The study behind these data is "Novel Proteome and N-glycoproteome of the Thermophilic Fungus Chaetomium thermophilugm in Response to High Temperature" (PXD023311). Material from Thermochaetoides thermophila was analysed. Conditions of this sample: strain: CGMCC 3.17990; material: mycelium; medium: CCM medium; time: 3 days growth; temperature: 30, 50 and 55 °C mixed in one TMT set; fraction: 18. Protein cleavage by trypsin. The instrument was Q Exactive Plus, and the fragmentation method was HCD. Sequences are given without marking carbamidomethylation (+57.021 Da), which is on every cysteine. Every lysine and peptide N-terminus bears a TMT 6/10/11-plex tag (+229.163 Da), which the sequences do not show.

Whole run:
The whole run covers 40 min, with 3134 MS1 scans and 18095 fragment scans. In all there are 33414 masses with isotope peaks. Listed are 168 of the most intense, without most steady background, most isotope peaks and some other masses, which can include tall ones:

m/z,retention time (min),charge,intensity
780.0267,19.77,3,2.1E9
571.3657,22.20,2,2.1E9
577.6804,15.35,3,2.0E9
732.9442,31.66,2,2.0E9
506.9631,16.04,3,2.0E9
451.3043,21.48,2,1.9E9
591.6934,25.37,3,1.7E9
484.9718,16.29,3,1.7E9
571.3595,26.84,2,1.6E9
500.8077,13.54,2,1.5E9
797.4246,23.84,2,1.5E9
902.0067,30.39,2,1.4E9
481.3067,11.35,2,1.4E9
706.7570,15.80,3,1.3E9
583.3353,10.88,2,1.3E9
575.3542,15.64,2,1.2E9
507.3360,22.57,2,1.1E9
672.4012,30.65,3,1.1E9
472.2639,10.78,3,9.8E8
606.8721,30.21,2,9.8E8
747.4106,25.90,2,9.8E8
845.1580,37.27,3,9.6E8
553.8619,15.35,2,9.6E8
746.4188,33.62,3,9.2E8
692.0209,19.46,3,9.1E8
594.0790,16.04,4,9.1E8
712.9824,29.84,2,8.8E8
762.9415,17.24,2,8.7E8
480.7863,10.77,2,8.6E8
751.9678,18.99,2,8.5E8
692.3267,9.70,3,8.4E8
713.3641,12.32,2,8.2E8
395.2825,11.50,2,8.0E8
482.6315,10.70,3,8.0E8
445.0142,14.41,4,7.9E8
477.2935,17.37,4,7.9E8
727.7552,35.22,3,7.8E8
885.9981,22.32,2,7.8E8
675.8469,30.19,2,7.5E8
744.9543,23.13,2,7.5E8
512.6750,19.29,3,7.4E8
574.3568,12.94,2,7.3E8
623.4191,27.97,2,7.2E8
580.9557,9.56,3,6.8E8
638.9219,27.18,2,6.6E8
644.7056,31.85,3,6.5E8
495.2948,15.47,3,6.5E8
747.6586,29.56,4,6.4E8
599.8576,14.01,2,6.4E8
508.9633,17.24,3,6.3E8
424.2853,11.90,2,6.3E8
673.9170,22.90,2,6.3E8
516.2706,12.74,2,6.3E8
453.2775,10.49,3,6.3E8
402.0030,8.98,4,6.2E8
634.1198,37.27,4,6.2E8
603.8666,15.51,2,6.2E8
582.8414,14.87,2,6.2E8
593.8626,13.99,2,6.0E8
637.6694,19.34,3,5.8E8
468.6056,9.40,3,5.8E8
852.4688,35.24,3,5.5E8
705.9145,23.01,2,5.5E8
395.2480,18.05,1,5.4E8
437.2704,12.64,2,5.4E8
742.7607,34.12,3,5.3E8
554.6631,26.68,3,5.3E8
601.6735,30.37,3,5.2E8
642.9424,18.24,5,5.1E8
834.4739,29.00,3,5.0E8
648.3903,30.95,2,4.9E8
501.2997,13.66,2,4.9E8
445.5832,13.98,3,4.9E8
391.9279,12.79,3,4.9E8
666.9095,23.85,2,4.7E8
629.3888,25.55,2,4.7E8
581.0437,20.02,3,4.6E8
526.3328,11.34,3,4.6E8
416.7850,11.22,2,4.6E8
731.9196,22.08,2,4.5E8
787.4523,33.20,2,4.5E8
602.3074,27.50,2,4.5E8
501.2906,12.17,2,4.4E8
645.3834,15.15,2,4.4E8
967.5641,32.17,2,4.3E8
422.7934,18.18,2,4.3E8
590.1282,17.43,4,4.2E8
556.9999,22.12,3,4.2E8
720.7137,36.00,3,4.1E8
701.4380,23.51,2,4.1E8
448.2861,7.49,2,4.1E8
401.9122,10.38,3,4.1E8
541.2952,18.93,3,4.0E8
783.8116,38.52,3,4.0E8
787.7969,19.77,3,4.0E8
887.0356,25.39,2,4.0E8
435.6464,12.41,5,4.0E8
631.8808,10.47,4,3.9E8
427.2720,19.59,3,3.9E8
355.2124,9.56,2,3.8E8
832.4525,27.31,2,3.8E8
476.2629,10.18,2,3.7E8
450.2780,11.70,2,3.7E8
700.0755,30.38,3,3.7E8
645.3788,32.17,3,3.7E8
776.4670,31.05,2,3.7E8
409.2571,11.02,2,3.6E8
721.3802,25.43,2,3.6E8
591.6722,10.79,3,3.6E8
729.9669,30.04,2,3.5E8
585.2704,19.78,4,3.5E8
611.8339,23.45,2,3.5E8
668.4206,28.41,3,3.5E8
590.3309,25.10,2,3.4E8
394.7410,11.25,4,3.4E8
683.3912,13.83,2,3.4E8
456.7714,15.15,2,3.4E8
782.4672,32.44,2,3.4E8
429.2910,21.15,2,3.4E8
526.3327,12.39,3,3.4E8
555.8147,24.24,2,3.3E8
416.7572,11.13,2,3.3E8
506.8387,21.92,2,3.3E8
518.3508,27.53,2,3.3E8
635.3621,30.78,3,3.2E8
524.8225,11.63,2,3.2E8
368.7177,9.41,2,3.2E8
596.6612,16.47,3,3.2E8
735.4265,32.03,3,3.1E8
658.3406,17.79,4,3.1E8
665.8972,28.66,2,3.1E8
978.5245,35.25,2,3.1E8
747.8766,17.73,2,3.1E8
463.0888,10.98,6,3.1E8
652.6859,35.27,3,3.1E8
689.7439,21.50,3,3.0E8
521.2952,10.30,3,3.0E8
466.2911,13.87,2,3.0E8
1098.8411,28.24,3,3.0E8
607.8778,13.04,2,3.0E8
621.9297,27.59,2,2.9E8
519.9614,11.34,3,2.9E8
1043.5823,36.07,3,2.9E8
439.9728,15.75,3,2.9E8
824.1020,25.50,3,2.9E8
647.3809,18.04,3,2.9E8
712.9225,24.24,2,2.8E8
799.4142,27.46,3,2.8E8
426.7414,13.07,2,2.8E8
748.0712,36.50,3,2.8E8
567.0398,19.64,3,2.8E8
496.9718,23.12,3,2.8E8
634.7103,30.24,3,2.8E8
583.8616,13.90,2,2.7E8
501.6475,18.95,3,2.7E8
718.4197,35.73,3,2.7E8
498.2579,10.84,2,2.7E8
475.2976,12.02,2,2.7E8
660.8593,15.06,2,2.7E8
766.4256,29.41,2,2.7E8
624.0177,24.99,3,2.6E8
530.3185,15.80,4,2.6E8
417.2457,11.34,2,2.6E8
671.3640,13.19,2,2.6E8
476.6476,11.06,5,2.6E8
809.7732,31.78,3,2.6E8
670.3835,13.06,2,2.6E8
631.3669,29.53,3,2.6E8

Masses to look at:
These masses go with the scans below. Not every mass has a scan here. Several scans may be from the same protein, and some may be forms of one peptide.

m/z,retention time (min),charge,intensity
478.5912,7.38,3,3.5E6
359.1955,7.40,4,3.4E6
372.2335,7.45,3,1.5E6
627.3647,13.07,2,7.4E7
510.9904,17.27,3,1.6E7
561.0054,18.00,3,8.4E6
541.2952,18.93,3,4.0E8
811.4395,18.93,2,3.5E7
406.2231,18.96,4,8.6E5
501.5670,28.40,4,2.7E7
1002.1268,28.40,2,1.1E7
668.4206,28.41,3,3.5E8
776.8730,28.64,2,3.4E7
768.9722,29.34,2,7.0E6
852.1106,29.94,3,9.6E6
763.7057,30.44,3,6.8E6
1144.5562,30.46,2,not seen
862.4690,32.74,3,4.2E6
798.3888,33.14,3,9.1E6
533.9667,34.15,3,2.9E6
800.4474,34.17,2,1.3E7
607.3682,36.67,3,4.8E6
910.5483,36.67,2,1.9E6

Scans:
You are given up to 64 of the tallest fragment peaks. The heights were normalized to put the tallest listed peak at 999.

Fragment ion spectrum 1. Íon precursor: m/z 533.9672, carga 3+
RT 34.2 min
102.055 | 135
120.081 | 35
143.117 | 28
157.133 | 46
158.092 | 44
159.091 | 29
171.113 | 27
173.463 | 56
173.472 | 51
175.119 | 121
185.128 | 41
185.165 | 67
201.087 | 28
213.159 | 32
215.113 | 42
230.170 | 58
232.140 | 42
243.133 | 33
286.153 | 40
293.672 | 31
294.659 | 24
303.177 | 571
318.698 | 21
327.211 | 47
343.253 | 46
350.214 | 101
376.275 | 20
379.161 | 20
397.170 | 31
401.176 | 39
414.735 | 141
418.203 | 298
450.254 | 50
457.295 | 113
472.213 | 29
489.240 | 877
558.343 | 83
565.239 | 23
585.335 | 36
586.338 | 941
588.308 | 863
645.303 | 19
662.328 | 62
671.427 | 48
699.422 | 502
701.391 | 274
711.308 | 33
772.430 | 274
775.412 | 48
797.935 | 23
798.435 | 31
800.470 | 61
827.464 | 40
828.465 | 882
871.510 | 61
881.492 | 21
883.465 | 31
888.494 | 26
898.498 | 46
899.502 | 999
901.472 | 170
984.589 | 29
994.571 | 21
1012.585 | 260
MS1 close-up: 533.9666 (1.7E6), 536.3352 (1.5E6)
Best candidate: LNELEALVADAGR
Assignment confidence: 0.99
Runners-up: none found
Fragment annotation: 175.119 (y1) | 232.140 (y2) | 303.177 (y3) | 418.203 (y4) | 489.240 (y5) | 588.308 (y6) | 294.659 (y6++) | 701.391 (y7) | 772.430 (y8) | 901.472 (y9) | 343.253 (b1) | 457.295 (b2) | 586.338 (b3) | 699.422 (b4) | 828.465 (b5) | 899.502 (b6) | 1012.585 (b7) | 158.092 (y1-NH3) | 215.113 (y2-NH3) | 286.153 (y3-NH3) | 401.176 (y4-NH3) | 472.213 (y5-NH3) | 883.465 (y9-H2O) | 881.492 (b6-H2O) | 994.571 (b7-H2O) | 558.343 (a3) | 671.427 (a4) | 800.470 (a5) | 871.510 (a6) | 984.589 (a7) | 143.117 (int. VA-CO) | 157.133 (int. AL-CO) | 171.113 (int. VA) | 185.128 (int. AL) | 185.165 (int. LV-CO) | 201.087 (int. EA) | 213.159 (int. LV) | 243.133 (int. EL) | 102.055 (Imm-E) | 230.170 (cleaved tag)

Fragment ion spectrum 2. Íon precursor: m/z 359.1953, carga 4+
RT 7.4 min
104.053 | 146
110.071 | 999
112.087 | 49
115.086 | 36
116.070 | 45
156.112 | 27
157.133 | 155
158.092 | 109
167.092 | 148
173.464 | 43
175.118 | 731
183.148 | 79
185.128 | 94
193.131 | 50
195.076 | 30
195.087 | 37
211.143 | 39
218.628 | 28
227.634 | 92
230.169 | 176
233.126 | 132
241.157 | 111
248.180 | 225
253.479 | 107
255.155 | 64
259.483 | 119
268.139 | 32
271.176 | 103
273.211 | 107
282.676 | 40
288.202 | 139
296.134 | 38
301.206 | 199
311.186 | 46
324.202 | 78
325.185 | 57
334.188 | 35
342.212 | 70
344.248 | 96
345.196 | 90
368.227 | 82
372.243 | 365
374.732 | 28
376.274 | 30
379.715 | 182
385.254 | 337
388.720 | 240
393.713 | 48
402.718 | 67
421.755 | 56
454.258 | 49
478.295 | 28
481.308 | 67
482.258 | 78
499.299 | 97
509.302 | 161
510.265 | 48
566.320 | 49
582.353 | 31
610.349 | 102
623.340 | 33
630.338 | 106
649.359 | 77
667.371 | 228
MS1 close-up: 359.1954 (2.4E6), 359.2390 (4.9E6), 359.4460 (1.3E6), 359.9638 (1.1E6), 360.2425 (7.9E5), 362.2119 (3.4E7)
Best candidate: AAHTGHMNPLR
Assignment confidence: 0.99
Runners-up: none found
Fragment annotation: 175.118 (y1) | 288.202 (y2) | 385.254 (y3) | 193.131 (y3++) | 499.299 (y4) | 630.338 (y5) | 301.206 (b1) | 372.243 (b2) | 509.302 (b3) | 255.155 (b3++) | 610.349 (b4) | 667.371 (b5) | 334.188 (b5++) | 402.718 (b6++) | 158.092 (y1-NH3) | 271.176 (y2-NH3) | 368.227 (y3-NH3) | 649.359 (b5-H2O) | 325.185 (b5-H2O++) | 393.713 (b6-H2O++) | 273.211 (a1) | 344.248 (a2) | 481.308 (a3) | 582.353 (a4) | 167.092 (int. GH-CO) | 183.148 (int. PL-CO) | 195.087 (int. GH) | 211.143 (int. PL) | 296.134 (int. HTG) | 104.053 (Imm-M) | 110.071 (Imm-H) | 112.087 (Imm-R-NH3) | 230.169 (cleaved tag)

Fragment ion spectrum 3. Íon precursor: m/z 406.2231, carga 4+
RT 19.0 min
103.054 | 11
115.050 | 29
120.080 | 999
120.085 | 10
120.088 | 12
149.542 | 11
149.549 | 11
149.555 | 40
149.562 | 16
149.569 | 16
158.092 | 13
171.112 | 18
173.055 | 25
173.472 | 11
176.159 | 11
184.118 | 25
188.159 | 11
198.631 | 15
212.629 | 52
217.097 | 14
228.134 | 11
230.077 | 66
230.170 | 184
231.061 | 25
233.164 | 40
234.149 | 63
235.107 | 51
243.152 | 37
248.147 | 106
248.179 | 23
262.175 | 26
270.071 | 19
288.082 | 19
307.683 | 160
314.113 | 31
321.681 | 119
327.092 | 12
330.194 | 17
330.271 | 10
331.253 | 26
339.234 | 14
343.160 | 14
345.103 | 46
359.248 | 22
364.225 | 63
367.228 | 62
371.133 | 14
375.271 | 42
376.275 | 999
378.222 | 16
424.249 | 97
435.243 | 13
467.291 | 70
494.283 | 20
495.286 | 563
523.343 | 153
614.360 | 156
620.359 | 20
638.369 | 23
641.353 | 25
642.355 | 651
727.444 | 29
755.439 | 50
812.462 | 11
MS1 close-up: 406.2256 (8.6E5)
Best candidate: HGAFIGGDDFK
Assignment confidence: 0.99
Runners-up: none found
Fragment annotation: 376.275 (y1) | 523.343 (y2) | 262.175 (y2++) | 638.369 (y3) | 367.228 (b1) | 184.118 (b1++) | 424.249 (b2) | 212.629 (b2++) | 495.286 (b3) | 248.147 (b3++) | 642.355 (b4) | 321.681 (b4++) | 755.439 (b5) | 378.222 (b5++) | 812.462 (b6) | 435.243 (b7++) | 359.248 (y1-NH3) | 620.359 (y3-H2O) | 339.234 (a1) | 467.291 (a3) | 614.360 (a4) | 727.444 (a5) | 115.050 (int. GG) | 171.112 (int. IG) | 173.055 (int. GD) | 228.134 (int. IGG) | 230.077 (int. GGD) | 231.061 (int. DD) | 288.082 (int. GDD) | 343.160 (int. IGGD) | 345.103 (int. GGDD) | 120.080 (Imm-F) | 230.170 (cleaved tag)

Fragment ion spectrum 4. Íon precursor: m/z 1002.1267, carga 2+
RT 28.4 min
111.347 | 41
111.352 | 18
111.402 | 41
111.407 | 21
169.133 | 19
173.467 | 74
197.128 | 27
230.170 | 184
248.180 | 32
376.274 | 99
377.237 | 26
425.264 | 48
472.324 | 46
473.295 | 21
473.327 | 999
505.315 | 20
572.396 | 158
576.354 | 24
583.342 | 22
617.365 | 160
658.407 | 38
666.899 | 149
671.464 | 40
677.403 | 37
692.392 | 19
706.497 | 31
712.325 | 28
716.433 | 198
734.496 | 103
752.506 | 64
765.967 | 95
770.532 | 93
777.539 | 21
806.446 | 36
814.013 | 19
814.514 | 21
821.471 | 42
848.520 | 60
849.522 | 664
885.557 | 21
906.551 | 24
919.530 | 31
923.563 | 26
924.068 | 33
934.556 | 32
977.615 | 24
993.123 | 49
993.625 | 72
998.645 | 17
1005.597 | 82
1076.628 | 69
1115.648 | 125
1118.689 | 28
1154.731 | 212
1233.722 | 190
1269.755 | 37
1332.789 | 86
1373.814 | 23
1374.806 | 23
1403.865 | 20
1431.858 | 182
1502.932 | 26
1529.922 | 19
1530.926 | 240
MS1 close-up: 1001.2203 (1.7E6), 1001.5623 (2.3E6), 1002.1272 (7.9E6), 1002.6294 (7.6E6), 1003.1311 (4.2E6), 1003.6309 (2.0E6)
Best candidate: FKN[Deamidated]GVLDVVVPK
Assignment confidence: 0.99
Runners-up: none found
Fragment annotation: 376.274 (y1) | 473.327 (y2) | 572.396 (y3) | 671.464 (y4) | 770.532 (y5) | 885.557 (y6) | 998.645 (y7) | 1154.731 (y9) | 1269.755 (y10) | 814.013 (y11++) | 377.237 (b1) | 734.496 (b2) | 849.522 (b3) | 906.551 (b4) | 1118.689 (b6) | 1233.722 (b7) | 617.365 (b7++) | 1332.789 (b8) | 666.899 (b8++) | 1431.858 (b9) | 716.433 (b9++) | 1530.926 (b10) | 765.967 (b10++) | 706.497 (a2) | 1403.865 (a9) | 1502.932 (a10) | 993.123 (precursor-H2O++) | 169.133 (int. VP-CO) | 197.128 (int. VP) | 230.170 (cleaved tag) | 814.514 (y11++ 13C) | 993.625 (precursor-H2O++ 13C)

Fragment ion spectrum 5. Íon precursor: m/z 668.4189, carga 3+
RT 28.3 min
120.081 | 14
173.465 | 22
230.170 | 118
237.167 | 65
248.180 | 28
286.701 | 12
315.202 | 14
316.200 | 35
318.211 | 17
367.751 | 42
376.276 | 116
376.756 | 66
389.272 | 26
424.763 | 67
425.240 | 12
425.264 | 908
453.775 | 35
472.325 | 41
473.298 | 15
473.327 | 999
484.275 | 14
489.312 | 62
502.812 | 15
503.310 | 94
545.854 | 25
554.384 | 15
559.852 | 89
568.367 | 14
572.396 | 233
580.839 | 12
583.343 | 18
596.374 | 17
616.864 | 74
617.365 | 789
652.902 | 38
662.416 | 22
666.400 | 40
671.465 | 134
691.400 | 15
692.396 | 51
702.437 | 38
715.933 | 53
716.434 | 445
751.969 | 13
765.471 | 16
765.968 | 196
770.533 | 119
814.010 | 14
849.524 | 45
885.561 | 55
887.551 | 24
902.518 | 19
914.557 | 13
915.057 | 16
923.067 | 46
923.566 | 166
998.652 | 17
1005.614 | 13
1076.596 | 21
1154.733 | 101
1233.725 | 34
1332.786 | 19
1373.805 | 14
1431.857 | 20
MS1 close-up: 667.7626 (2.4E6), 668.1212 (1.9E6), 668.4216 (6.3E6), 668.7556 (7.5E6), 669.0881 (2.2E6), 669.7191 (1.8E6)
The same neutral mass as scan 4, in a different charge state and at about the same time. Recurring here: that scan's y2, y3, y4, y5, y6, y7, y9 and y11++.
Best candidate: FKN[Deamidated]GVLDVVVPK
Assignment confidence: 0.99
Runners-up: none found
Fragment annotation: 376.276 (y1) | 473.327 (y2) | 237.167 (y2++) | 572.396 (y3) | 286.701 (y3++) | 671.465 (y4) | 770.533 (y5) | 885.561 (y6) | 998.652 (y7) | 1154.733 (y9) | 814.010 (y11++) | 367.751 (b2++) | 849.524 (b3) | 425.264 (b3++) | 453.775 (b4++) | 1005.614 (b5) | 503.310 (b5++) | 559.852 (b6++) | 1233.725 (b7) | 617.365 (b7++) | 1332.786 (b8) | 1431.857 (b9) | 716.434 (b9++) | 765.968 (b10++) | 554.384 (y3-H2O) | 662.416 (precursor-H2O+++) | 120.081 (Imm-F) | 230.170 (cleaved tag)

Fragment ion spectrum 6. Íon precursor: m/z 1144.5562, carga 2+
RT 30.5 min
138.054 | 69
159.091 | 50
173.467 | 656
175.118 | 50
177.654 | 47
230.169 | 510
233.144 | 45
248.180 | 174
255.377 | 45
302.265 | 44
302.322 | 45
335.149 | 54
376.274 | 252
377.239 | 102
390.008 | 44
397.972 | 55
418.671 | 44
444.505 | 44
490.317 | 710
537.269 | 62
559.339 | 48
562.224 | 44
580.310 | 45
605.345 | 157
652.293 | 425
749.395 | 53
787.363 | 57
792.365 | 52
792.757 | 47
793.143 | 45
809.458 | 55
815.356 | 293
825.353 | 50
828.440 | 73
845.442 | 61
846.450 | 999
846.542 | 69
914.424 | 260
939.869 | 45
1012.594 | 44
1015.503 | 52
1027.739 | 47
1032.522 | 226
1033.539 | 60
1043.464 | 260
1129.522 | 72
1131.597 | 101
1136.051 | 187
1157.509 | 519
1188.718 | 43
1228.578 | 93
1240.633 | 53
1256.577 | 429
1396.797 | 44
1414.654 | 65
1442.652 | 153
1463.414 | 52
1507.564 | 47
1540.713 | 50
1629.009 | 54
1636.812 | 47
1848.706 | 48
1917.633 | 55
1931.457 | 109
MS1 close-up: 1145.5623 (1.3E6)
Best candidate: FCDYVENVWPGSN[Deamidated]NK
Assignment confidence: 0.99
Runners-up: none found
Fragment annotation: 376.274 (y1) | 490.317 (y2) | 605.345 (y3) | 749.395 (y5) | 846.450 (y6) | 1032.522 (y7) | 1131.597 (y8) | 1636.812 (y12) | 377.239 (b1) | 537.269 (b2) | 652.293 (b3) | 815.356 (b4) | 914.424 (b5) | 1043.464 (b6) | 1157.509 (b7) | 1256.577 (b8) | 1442.652 (b9) | 828.440 (y6-H2O) | 1015.503 (y7-NH3) | 787.363 (a4) | 1228.578 (a8) | 1414.654 (a9) | 159.091 (Imm-W) | 230.169 (cleaved tag)

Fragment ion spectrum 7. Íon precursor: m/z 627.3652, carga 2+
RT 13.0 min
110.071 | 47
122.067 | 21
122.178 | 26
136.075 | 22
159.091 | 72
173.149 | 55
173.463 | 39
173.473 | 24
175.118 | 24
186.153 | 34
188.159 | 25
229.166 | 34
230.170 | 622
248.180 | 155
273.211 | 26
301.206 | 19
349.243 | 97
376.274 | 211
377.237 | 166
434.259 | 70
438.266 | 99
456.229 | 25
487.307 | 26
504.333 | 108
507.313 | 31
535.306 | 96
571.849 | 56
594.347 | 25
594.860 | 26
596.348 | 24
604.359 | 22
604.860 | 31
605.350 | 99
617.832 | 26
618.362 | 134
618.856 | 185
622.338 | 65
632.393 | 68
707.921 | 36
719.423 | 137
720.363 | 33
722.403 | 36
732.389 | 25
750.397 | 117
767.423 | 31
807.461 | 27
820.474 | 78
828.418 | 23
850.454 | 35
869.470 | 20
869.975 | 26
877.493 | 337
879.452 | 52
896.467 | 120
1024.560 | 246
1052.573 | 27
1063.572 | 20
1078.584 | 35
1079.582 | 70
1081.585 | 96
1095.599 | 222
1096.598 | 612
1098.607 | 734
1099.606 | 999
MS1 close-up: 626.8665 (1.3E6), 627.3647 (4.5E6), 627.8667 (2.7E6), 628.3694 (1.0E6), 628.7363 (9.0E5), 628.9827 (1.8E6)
Best candidate: FGTSQQK
Assignment confidence: 0.99
Runners-up: none found
Fragment annotation: 376.274 (y1) | 504.333 (y2) | 632.393 (y3) | 719.423 (y4) | 820.474 (y5) | 877.493 (y6) | 377.237 (b1) | 434.259 (b2) | 535.306 (b3) | 622.338 (b4) | 750.397 (b5) | 487.307 (y2-NH3) | 732.389 (b5-H2O) | 349.243 (a1) | 507.313 (a3) | 594.347 (a4) | 722.403 (a5) | 618.362 (precursor-H2O++) | 618.856 (precursor-NH3++) | 230.170 (cleaved tag)

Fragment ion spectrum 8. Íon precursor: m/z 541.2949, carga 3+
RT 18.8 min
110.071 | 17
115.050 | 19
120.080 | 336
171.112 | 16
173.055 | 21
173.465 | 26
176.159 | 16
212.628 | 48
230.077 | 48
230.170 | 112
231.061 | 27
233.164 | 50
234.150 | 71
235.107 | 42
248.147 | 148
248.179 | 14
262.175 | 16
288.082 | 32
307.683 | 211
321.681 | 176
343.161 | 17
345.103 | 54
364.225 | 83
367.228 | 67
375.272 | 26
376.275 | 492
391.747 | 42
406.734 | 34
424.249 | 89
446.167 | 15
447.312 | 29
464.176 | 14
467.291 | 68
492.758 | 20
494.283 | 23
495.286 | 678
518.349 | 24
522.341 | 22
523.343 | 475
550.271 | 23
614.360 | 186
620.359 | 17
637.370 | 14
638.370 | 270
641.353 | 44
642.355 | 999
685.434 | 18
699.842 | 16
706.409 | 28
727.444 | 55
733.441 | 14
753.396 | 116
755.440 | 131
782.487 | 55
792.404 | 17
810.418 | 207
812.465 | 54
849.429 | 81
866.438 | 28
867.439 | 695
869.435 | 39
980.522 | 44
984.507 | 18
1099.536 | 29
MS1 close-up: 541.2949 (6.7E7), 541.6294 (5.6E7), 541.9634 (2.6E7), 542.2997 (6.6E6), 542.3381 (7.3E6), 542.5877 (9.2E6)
Same neutral mass as scan 3, in a different charge state and at about the same time. The peaks in common include scan 3's b4, b4++, b5, b6, y1, y2, y2++ and y3.
Best candidate: HGAFIGGDDFK
Assignment confidence: 0.99
Runners-up: none found
Fragment annotation: 376.275 (y1) | 523.343 (y2) | 262.175 (y2++) | 638.370 (y3) | 753.396 (y4) | 810.418 (y5) | 867.439 (y6) | 980.522 (y7) | 367.228 (b1) | 424.249 (b2) | 212.628 (b2++) | 495.286 (b3) | 248.147 (b3++) | 642.355 (b4) | 321.681 (b4++) | 755.440 (b5) | 812.465 (b6) | 406.734 (b6++) | 984.507 (b8) | 492.758 (b8++) | 1099.536 (b9) | 550.271 (b9++) | 620.359 (y3-H2O) | 792.404 (y5-H2O) | 849.429 (y6-H2O) | 467.291 (a3) | 614.360 (a4) | 727.444 (a5) | 115.050 (int. GG) | 171.112 (int. IG) | 173.055 (int. GD) | 230.077 (int. GGD) | 231.061 (int. DD) | 288.082 (int. GDD) | 343.161 (int. IGGD) | 345.103 (int. GGDD) | 110.071 (Imm-H) | 120.080 (Imm-F) | 230.170 (cleaved tag)

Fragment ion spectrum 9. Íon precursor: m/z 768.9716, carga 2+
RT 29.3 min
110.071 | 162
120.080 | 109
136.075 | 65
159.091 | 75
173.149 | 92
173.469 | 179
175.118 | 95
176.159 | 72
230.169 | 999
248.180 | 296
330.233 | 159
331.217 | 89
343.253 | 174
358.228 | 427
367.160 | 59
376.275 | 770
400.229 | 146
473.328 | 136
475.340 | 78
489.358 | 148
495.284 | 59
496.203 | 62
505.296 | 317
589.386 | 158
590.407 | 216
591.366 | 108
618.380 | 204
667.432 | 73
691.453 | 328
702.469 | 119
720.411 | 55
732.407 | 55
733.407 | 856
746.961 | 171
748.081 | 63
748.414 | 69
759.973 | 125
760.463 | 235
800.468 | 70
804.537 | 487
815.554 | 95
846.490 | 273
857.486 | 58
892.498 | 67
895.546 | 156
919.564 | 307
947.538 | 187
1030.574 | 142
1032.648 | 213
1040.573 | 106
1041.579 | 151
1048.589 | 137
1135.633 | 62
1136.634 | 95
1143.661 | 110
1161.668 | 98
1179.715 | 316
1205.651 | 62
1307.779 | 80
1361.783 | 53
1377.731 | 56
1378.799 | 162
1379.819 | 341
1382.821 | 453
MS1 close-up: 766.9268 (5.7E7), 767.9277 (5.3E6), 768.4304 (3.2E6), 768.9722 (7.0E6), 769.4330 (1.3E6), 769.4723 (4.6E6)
Best candidate: QFLDITTIK
Assignment confidence: 0.99
Runners-up: none found
Fragment annotation: 376.275 (y1) | 489.358 (y2) | 590.407 (y3) | 691.453 (y4) | 804.537 (y5) | 919.564 (y6) | 1032.648 (y7) | 1179.715 (y8) | 358.228 (b1) | 505.296 (b2) | 618.380 (b3) | 733.407 (b4) | 846.490 (b5) | 947.538 (b6) | 1048.589 (b7) | 1161.668 (b8) | 1030.574 (b7-H2O) | 1143.661 (b8-H2O) | 330.233 (a1) | 759.973 (precursor-H2O++) | 760.463 (precursor-NH3++) | 120.080 (Imm-F) | 230.169 (cleaved tag)

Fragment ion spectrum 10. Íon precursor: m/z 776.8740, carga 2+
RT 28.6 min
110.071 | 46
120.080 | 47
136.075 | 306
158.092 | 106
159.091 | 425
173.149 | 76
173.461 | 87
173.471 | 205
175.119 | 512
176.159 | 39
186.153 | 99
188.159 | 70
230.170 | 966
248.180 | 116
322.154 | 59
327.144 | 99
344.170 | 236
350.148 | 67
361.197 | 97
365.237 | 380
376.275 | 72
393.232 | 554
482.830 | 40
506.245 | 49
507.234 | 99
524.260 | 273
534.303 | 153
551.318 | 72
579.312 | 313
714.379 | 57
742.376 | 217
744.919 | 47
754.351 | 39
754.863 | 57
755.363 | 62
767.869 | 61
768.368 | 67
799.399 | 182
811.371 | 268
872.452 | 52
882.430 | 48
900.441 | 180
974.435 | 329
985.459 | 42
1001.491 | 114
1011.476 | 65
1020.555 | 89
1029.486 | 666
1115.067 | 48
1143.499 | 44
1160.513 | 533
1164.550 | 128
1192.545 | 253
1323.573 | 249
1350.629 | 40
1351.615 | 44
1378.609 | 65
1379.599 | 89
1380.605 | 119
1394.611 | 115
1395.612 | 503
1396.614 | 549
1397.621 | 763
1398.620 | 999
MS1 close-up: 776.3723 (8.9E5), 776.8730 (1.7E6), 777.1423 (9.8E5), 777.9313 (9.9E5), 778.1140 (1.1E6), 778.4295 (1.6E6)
Best candidate: YWYGTEYWR
Assignment confidence: 0.99
Runners-up: none found
Fragment annotation: 175.119 (y1) | 361.197 (y2) | 524.260 (y3) | 754.351 (y5) | 811.371 (y6) | 974.435 (y7) | 1160.513 (y8) | 393.232 (b1) | 579.312 (b2) | 742.376 (b3) | 799.399 (b4) | 900.441 (b5) | 1029.486 (b6) | 1192.545 (b7) | 158.092 (y1-NH3) | 344.170 (y2-NH3) | 507.234 (y3-NH3) | 882.430 (b5-H2O) | 1011.476 (b6-H2O) | 365.237 (a1) | 551.318 (a2) | 714.379 (a3) | 872.452 (a5) | 1001.491 (a6) | 1164.550 (a7) | 767.869 (precursor-H2O++) | 322.154 (int. WY-CO) | 350.148 (int. WY) | 136.075 (Imm-Y) | 159.091 (Imm-W) | 230.170 (cleaved tag) | 768.368 (precursor-H2O++ 13C)

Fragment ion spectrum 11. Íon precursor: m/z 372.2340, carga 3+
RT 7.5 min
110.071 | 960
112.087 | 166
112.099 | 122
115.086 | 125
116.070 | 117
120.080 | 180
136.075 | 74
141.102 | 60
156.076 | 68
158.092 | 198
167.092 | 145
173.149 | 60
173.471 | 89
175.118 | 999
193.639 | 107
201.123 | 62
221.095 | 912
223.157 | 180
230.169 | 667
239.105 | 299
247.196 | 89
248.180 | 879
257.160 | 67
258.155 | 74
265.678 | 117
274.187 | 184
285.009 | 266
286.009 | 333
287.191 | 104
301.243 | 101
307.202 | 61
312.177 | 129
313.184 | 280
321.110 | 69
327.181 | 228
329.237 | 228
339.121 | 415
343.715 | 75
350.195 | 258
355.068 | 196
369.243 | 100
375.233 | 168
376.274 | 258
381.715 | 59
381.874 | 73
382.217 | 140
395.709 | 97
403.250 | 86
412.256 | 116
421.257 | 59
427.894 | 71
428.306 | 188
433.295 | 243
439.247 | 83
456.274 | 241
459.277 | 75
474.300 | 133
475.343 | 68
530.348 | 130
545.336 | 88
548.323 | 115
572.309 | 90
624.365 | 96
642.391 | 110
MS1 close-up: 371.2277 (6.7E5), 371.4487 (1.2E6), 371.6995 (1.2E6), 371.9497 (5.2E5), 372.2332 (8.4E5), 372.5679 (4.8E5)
Best candidate: RSPAVTVR
Assignment confidence: 0.99
Runners-up: none found
Fragment annotation: 175.118 (y1) | 274.187 (y2) | 375.233 (y3) | 474.300 (y4) | 545.336 (y5) | 642.391 (y6) | 193.639 (b1++) | 421.257 (b6++) | 158.092 (y1-NH3) | 257.160 (y2-NH3) | 313.184 (y6-NH3++) | 456.274 (b2-NH3) | 624.365 (b4-NH3) | 412.256 (b6-H2O++) | 112.087 (Imm-R-NH3) | 230.169 (cleaved tag)

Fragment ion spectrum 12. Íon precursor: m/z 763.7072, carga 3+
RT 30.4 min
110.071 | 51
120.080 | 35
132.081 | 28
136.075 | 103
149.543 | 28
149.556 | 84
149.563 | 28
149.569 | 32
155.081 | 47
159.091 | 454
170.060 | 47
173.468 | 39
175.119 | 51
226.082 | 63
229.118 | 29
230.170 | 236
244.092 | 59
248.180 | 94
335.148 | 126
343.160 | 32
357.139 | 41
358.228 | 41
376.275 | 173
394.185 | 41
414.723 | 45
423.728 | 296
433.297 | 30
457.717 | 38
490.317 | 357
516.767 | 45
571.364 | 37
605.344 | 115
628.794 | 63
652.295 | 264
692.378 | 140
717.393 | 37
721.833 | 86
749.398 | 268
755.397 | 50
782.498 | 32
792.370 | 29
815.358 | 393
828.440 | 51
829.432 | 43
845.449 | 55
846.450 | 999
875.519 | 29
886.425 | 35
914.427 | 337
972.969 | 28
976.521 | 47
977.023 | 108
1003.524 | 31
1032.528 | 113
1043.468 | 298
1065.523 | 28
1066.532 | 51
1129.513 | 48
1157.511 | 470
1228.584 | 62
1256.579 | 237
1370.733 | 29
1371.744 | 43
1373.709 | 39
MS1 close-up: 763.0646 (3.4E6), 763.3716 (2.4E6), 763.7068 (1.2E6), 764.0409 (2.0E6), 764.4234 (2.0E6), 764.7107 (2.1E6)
Best candidate: FCDYVENVWPGSN[Deamidated]NK selected as M+1
Assignment confidence: 0.90
Runners-up: none found
Fragment annotation: 376.275 (y1) | 490.317 (y2) | 605.344 (y3) | 692.378 (y4) | 749.398 (y5) | 846.450 (y6) | 423.728 (y6++) | 1032.528 (y7) | 516.767 (y7++) | 652.295 (b3) | 815.358 (b4) | 914.427 (b5) | 1043.468 (b6) | 1157.511 (b7) | 1256.579 (b8) | 828.440 (y6-H2O) | 414.723 (y6-H2O++) | 886.425 (a5) | 1129.513 (a7) | 1228.584 (a8) | 155.081 (int. PG) | 226.082 (int. EN-H2O) | 229.118 (int. VE) | 244.092 (int. EN) | 343.160 (int. VEN) | 357.139 (int. PGSN[Deamidated]) | 120.080 (Imm-F) | 136.075 (Imm-Y) | 159.091 (Imm-W) | 230.170 (cleaved tag)

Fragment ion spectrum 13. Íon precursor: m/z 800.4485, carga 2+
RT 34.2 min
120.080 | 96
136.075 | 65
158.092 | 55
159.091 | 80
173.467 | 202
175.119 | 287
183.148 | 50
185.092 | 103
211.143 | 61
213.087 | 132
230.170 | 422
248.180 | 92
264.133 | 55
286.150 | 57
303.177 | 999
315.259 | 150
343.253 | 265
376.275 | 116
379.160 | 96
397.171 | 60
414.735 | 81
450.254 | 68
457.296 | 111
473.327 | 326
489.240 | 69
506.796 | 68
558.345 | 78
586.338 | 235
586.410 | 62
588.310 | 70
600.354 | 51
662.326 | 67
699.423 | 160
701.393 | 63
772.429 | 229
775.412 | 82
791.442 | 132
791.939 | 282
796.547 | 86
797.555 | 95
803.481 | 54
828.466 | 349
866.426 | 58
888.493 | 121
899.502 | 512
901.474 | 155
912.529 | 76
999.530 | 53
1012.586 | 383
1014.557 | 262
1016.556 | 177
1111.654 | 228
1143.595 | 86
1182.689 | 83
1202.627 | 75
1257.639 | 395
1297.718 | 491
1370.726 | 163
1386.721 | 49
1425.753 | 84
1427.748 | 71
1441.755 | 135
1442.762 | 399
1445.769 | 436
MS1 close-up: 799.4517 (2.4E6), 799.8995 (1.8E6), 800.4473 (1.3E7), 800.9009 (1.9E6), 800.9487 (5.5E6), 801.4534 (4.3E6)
The same neutral mass as scan 1, in a different charge state and at about the same time. The peaks in common include that scan's b7, y1, y3, y5, y6, y7, y8 and y9.
Best candidate: LNELEALVADAGR
Assignment confidence: 0.99
Runners-up: none found
Fragment annotation: 175.119 (y1) | 303.177 (y3) | 489.240 (y5) | 588.310 (y6) | 701.393 (y7) | 772.429 (y8) | 901.474 (y9) | 1014.557 (y10) | 1143.595 (y11) | 1257.639 (y12) | 343.253 (b1) | 457.296 (b2) | 586.338 (b3) | 699.423 (b4) | 828.466 (b5) | 899.502 (b6) | 1012.586 (b7) | 1111.654 (b8) | 1182.689 (b9) | 1297.718 (b10) | 158.092 (y1-NH3) | 286.150 (y3-NH3) | 315.259 (a1) | 558.345 (a3) | 791.442 (precursor-H2O++) | 791.939 (precursor-NH3++) | 230.170 (cleaved tag)

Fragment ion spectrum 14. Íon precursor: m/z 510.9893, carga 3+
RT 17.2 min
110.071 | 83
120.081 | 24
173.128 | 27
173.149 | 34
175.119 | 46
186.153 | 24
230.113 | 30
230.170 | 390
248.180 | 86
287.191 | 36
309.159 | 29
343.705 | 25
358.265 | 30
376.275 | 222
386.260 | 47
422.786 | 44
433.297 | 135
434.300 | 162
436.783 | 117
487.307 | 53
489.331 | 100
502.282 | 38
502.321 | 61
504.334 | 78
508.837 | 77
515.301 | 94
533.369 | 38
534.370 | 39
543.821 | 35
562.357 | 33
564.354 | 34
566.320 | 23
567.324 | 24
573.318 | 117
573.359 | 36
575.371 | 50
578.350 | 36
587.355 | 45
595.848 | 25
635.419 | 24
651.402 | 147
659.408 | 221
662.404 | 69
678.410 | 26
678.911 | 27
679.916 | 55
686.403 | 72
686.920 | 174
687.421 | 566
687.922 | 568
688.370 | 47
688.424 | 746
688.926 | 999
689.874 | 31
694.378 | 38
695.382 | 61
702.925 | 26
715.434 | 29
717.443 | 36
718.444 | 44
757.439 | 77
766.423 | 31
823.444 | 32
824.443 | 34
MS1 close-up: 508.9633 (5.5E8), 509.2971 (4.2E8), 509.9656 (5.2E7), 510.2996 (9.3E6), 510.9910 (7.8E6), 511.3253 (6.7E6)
Best candidate: GVEKPWK
Assignment confidence: 0.99
Runners-up: none found
Fragment annotation: 376.275 (y1) | 562.357 (y2) | 659.408 (y3) | 508.837 (y4++) | 573.359 (y5++) | 287.191 (b1) | 386.260 (b2) | 515.301 (b3) | 436.783 (b4++) | 578.350 (b6++) | 564.354 (y5-H2O++) | 358.265 (a2) | 487.307 (a3) | 230.170 (cleaved tag)

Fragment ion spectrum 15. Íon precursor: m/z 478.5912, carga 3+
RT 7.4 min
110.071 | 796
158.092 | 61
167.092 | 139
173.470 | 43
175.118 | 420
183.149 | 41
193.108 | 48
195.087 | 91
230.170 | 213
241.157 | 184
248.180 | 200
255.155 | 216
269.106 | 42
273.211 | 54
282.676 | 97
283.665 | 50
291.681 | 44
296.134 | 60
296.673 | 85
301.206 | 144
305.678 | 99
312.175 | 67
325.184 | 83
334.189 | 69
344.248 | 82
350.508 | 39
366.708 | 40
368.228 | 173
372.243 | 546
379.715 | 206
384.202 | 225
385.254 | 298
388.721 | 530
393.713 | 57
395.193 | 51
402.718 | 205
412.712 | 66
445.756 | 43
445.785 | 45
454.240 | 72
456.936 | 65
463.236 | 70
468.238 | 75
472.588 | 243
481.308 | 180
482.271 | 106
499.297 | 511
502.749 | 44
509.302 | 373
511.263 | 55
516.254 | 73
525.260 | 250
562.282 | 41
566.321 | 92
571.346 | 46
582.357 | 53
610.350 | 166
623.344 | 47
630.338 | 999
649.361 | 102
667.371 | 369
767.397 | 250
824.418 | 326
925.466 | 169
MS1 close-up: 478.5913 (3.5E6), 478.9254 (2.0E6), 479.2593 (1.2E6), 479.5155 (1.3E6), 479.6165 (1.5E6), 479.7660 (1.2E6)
The same neutral mass as scan 2, in a different charge state and at about the same time. Shared peaks include scan 2's b4, b5, b5++, b6++, y1, y3, y4 and y5.
Best candidate: AAHTGHMNPLR
Assignment confidence: 0.99
Runners-up: none found
Fragment annotation: 175.118 (y1) | 385.254 (y3) | 499.297 (y4) | 630.338 (y5) | 767.397 (y6) | 384.202 (y6++) | 824.418 (y7) | 412.712 (y7++) | 925.466 (y8) | 463.236 (y8++) | 301.206 (b1) | 372.243 (b2) | 509.302 (b3) | 255.155 (b3++) | 610.350 (b4) | 305.678 (b4++) | 667.371 (b5) | 334.189 (b5++) | 402.718 (b6++) | 468.238 (b7++) | 525.260 (b8++) | 158.092 (y1-NH3) | 368.228 (y3-NH3) | 482.271 (y4-NH3) | 296.673 (b4-H2O++) | 649.361 (b5-H2O) | 325.184 (b5-H2O++) | 393.713 (b6-H2O++) | 516.254 (b8-H2O++) | 273.211 (a1) | 344.248 (a2) | 481.308 (a3) | 582.357 (a4) | 472.588 (precursor-H2O+++) | 167.092 (int. GH-CO) | 195.087 (int. GH) | 269.106 (int. HM) | 296.134 (int. HTG) | 110.071 (Imm-H) | 230.170 (cleaved tag)

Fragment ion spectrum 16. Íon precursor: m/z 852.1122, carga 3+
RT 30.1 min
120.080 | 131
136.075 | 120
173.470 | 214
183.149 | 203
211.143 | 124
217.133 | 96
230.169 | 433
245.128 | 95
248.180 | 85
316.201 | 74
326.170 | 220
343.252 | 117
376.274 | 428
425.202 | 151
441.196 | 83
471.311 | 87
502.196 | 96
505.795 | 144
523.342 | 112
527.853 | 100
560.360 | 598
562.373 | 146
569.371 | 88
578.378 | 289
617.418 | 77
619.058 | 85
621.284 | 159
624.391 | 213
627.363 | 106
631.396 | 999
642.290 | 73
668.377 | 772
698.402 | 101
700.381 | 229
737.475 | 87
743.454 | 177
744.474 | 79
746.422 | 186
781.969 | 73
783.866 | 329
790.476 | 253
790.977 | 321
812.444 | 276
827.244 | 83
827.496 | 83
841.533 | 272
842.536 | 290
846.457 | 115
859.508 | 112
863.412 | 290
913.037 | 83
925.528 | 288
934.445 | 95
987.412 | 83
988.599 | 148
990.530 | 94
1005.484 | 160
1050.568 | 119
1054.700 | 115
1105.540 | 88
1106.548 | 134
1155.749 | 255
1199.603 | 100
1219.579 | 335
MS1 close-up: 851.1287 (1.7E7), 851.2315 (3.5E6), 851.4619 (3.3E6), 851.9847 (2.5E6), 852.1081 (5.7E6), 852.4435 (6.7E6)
Best candidate: TPAGAANLPAM[Oxidation]ADFDEITFK
Assignment confidence: 0.90
Runners-up: none found
Fragment annotation: 376.274 (y1) | 523.342 (y2) | 624.391 (y3) | 737.475 (y4) | 627.363 (b5) | 698.402 (b6) | 812.444 (b7) | 925.528 (b8) | 471.311 (a3) | 120.080 (Imm-F) | 230.169 (cleaved tag)

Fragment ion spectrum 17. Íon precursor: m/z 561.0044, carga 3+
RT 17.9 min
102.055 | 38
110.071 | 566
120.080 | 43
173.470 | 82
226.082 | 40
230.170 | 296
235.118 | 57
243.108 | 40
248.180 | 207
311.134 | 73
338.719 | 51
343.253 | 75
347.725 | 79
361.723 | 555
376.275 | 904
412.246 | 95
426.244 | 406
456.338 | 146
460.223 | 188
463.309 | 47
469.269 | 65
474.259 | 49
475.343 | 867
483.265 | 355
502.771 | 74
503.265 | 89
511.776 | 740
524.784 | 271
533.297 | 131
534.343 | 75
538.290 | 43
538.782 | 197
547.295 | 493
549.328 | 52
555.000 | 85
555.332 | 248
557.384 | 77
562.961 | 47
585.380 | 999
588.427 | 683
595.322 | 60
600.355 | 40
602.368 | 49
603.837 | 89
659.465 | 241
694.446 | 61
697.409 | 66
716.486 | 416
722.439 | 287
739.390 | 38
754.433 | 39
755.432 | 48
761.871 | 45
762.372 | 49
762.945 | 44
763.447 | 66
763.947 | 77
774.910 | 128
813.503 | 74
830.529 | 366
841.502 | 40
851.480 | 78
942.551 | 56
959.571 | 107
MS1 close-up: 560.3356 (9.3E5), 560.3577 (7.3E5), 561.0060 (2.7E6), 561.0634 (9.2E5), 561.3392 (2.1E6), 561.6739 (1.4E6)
Best candidate: ILEHENGALVK
Assignment confidence: 0.99
Runners-up: none found
Fragment annotation: 376.275 (y1) | 475.343 (y2) | 588.427 (y3) | 659.465 (y4) | 716.486 (y5) | 830.529 (y6) | 959.571 (y7) | 343.253 (b1) | 456.338 (b2) | 585.380 (b3) | 722.439 (b4) | 361.723 (b4++) | 851.480 (b5) | 426.244 (b5++) | 483.265 (b6++) | 511.776 (b7++) | 547.295 (b8++) | 603.837 (b9++) | 813.503 (y6-NH3) | 942.551 (y7-NH3) | 474.259 (b6-H2O++) | 502.771 (b7-H2O++) | 503.265 (b7-NH3++) | 538.290 (b8-H2O++) | 538.782 (b8-NH3++) | 595.322 (b9-NH3++) | 557.384 (a3) | 694.446 (a4) | 555.000 (precursor-H2O+++) | 555.332 (precursor-NH3+++) | 243.108 (int. NGA) | 102.055 (Imm-E) | 110.071 (Imm-H) | 230.170 (cleaved tag)

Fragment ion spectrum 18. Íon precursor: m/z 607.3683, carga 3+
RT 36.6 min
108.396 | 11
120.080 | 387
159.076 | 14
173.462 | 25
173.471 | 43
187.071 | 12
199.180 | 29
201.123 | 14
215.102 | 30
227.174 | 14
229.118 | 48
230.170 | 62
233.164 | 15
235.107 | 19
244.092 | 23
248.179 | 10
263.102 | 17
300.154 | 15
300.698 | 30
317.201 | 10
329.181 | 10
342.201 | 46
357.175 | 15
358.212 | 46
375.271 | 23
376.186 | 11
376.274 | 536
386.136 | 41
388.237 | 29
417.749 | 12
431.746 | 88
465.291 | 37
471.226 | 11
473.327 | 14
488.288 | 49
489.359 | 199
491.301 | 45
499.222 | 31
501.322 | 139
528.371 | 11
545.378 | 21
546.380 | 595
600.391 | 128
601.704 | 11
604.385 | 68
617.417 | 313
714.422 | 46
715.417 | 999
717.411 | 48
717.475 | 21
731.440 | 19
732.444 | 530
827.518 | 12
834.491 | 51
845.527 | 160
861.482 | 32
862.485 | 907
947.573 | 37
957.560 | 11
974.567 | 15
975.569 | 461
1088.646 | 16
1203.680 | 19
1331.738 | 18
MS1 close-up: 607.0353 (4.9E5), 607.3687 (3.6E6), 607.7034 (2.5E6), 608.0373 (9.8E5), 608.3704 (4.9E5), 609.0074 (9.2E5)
Best candidate: SALVDFLIN[Deamidated]AGIK
Assignment confidence: 0.99
Runners-up: none found
Fragment annotation: 376.274 (y1) | 489.359 (y2) | 546.380 (y3) | 617.417 (y4) | 732.444 (y5) | 845.527 (y6) | 317.201 (b1) | 388.237 (b2) | 501.322 (b3) | 600.391 (b4) | 715.417 (b5) | 862.485 (b6) | 975.569 (b7) | 1088.646 (b8) | 1203.680 (b9) | 1331.738 (b11) | 528.371 (y3-H2O) | 300.698 (y4-NH3++) | 358.212 (y5-NH3++) | 957.560 (b7-H2O) | 473.327 (a3) | 834.491 (a6) | 947.573 (a7) | 159.076 (int. N[Deamidated]A-CO) | 187.071 (int. N[Deamidated]A) | 199.180 (int. LI-CO) | 201.123 (int. IN[Deamidated]-CO) | 215.102 (int. VD) | 227.174 (int. LI) | 229.118 (int. IN[Deamidated]) | 235.107 (int. DF-CO) | 244.092 (int. N[Deamidated]AG) | 263.102 (int. DF) | 300.154 (int. IN[Deamidated]A) | 342.201 (int. LIN[Deamidated]) | 357.175 (int. IN[Deamidated]AG) | 376.186 (int. DFL) | 120.080 (Imm-F) | 230.170 (cleaved tag)

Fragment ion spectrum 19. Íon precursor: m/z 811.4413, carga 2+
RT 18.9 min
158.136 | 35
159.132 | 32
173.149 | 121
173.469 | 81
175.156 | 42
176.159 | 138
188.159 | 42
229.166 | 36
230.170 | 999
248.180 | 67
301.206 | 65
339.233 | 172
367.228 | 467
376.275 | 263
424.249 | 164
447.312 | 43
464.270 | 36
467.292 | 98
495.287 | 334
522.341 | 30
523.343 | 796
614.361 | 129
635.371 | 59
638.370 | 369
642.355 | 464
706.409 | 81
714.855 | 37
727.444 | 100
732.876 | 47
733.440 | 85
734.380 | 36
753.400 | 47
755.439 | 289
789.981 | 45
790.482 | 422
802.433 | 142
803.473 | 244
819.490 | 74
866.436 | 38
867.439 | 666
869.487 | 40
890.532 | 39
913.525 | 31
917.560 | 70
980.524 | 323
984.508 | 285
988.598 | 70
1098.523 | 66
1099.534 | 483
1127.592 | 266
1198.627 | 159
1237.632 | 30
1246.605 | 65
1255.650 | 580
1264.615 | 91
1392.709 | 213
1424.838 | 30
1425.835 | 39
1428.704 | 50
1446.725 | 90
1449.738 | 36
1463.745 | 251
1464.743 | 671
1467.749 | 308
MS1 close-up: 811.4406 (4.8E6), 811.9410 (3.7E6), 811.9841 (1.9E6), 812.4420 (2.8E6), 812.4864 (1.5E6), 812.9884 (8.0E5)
Same neutral mass as scan 3, at another charge and at about the same time. Recurring here: that scan's b1, b2, b3, b4, b5, y1, y2 and y3.
Best candidate: HGAFIGGDDFK
Assignment confidence: 0.99
Runners-up: none found
Fragment annotation: 376.275 (y1) | 523.343 (y2) | 638.370 (y3) | 753.400 (y4) | 867.439 (y6) | 980.524 (y7) | 1127.592 (y8) | 1198.627 (y9) | 1255.650 (y10) | 367.228 (b1) | 424.249 (b2) | 495.287 (b3) | 642.355 (b4) | 755.439 (b5) | 869.487 (b7) | 984.508 (b8) | 1099.534 (b9) | 1246.605 (b10) | 1237.632 (y10-H2O) | 339.233 (a1) | 467.292 (a3) | 614.361 (a4) | 727.444 (a5) | 802.433 (precursor-H2O++) | 230.170 (cleaved tag)

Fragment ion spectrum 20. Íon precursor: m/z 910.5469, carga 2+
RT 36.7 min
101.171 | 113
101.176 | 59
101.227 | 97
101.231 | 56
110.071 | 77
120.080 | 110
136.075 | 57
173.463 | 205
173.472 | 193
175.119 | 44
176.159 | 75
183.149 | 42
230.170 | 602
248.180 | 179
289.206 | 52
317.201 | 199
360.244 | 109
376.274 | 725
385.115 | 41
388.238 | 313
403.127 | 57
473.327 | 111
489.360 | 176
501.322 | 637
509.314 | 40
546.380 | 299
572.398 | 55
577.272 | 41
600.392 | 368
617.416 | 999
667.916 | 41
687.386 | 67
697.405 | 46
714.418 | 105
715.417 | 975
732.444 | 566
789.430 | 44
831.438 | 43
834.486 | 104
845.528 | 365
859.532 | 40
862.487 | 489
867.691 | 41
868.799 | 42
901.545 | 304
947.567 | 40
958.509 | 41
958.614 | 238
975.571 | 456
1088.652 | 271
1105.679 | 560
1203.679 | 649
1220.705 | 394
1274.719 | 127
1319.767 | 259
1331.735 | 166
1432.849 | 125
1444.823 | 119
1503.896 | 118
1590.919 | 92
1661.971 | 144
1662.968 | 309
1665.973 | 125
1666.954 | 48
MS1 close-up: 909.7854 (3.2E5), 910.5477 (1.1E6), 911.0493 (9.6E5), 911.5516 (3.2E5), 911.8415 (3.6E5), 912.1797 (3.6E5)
The same neutral mass as scan 18, at another charge and at about the same time. Recurring here: that scan's b9, b11, y1, y2, y3, y4, y5 and y6.
Best candidate: SALVDFLIN[Deamidated]AGIK
Assignment confidence: 0.99
Runners-up: none found
Fragment annotation: 376.274 (y1) | 489.360 (y2) | 546.380 (y3) | 617.416 (y4) | 732.444 (y5) | 845.528 (y6) | 958.614 (y7) | 1105.679 (y8) | 1220.705 (y9) | 1319.767 (y10) | 1432.849 (y11) | 1503.896 (y12) | 317.201 (b1) | 388.238 (b2) | 501.322 (b3) | 600.392 (b4) | 715.417 (b5) | 862.487 (b6) | 975.571 (b7) | 1088.652 (b8) | 1203.679 (b9) | 1274.719 (b10) | 1331.735 (b11) | 1444.823 (b12) | 697.405 (b5-H2O) | 289.206 (a1) | 360.244 (a2) | 473.327 (a3) | 572.398 (a4) | 834.486 (a6) | 947.567 (a7) | 901.545 (precursor-H2O++) | 120.080 (Imm-F) | 230.170 (cleaved tag)

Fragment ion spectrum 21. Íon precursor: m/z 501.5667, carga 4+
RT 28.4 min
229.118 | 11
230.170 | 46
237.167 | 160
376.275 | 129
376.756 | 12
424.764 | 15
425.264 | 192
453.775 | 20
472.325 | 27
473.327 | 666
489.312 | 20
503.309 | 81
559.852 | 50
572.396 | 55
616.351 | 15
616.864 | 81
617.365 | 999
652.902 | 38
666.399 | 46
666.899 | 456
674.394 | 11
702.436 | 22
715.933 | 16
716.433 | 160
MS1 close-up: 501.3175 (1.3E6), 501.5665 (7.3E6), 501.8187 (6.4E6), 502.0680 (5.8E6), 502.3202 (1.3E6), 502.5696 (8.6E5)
The same neutral mass as scan 4, in a different charge state and at about the same time. The peaks in common include that scan's b7++, b8++, b9++, y1, y2 and y3.
Best candidate: FKN[Deamidated]GVLDVVVPK
Assignment confidence: 0.98
Runners-up: none found
Fragment annotation: 376.275 (y1) | 473.327 (y2) | 237.167 (y2++) | 572.396 (y3) | 425.264 (b3++) | 453.775 (b4++) | 503.309 (b5++) | 559.852 (b6++) | 617.365 (b7++) | 666.899 (b8++) | 716.433 (b9++) | 229.118 (int. LD) | 230.170 (cleaved tag)

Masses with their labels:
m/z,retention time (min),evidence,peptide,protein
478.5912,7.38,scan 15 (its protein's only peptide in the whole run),AAHTGHMNPLR,Mitochondrial carrier protein rim2-like protein (G0S0X4) (rests on one peptide)
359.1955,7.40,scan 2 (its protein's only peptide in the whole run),AAHTGHMNPLR,Mitochondrial carrier protein rim2-like protein (G0S0X4) (rests on one peptide)
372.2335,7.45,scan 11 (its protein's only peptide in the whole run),RSPAVTVR,Acyltransferase MbtK/IucB-like conserved domain-containing protein (G0SAS9) (rests on one peptide)
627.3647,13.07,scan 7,FGTSQQK,Serine-type peptidase-like protein (G0S9E9)
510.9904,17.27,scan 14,GVEKPWK,Serine-type peptidase-like protein (G0S9E9)
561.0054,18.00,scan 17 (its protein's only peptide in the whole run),ILEHENGALVK,Acylphosphatase-like domain-containing protein (G0S0E4) (rests on one peptide)
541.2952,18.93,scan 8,HGAFIGGDDFK,inositol-3-phosphate synthase (G0SDP4)
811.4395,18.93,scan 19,HGAFIGGDDFK,inositol-3-phosphate synthase (G0SDP4)
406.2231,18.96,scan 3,HGAFIGGDDFK,inositol-3-phosphate synthase (G0SDP4)
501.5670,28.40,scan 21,FKN[Deamidated]GVLDVVVPK,Putative heat shock protein (G0SAF6)
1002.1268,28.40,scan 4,FKN[Deamidated]GVLDVVVPK,Putative heat shock protein (G0SAF6)
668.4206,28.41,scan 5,FKN[Deamidated]GVLDVVVPK,Putative heat shock protein (G0SAF6)
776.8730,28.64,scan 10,YWYGTEYWR,Serine-type peptidase-like protein (G0S9E9)
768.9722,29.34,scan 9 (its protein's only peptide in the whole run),QFLDITTIK,Helix-turn-helix domain-containing protein (G0SCY0) (rests on one peptide)
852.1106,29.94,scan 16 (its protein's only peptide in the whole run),TPAGAANLPAM[Oxidation]ADFDEITFK,DM2 domain-containing protein (G0RYN3) (rests on one peptide)
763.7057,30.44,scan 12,FCDYVENVWPGSN[Deamidated]NK selected as M+1,Serine-type peptidase-like protein (G0S9E9)
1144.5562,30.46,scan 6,FCDYVENVWPGSN[Deamidated]NK,Serine-type peptidase-like protein (G0S9E9)
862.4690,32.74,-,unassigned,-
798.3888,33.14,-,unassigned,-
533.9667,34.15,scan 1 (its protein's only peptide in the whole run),LNELEALVADAGR,Uncharacterized protein (G0S695) (rests on one peptide)
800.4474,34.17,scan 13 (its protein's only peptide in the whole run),LNELEALVADAGR,Uncharacterized protein (G0S695) (rests on one peptide)
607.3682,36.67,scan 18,SALVDFLIN[Deamidated]AGIK,inositol-3-phosphate synthase (G0SDP4)
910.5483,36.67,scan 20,SALVDFLIN[Deamidated]AGIK,inositol-3-phosphate synthase (G0SDP4)

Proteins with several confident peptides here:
- Scans 3, 8, 18, 19 and 20: 2 peptides of inositol-3-phosphate synthase (CTHT_0052500, G0SDP4, Chaetomium thermophilum). These scans cover residues 334-344 and 352-364 of its 552 residues.
- Scans 6, 7, 10, 12 and 14: 4 peptides of Serine-type peptidase-like protein (CTHT_0045610, G0S9E9, Chaetomium thermophilum). These scans cover residues 72-80, 250-256, 303-317 and 544-550 of its 551 residues.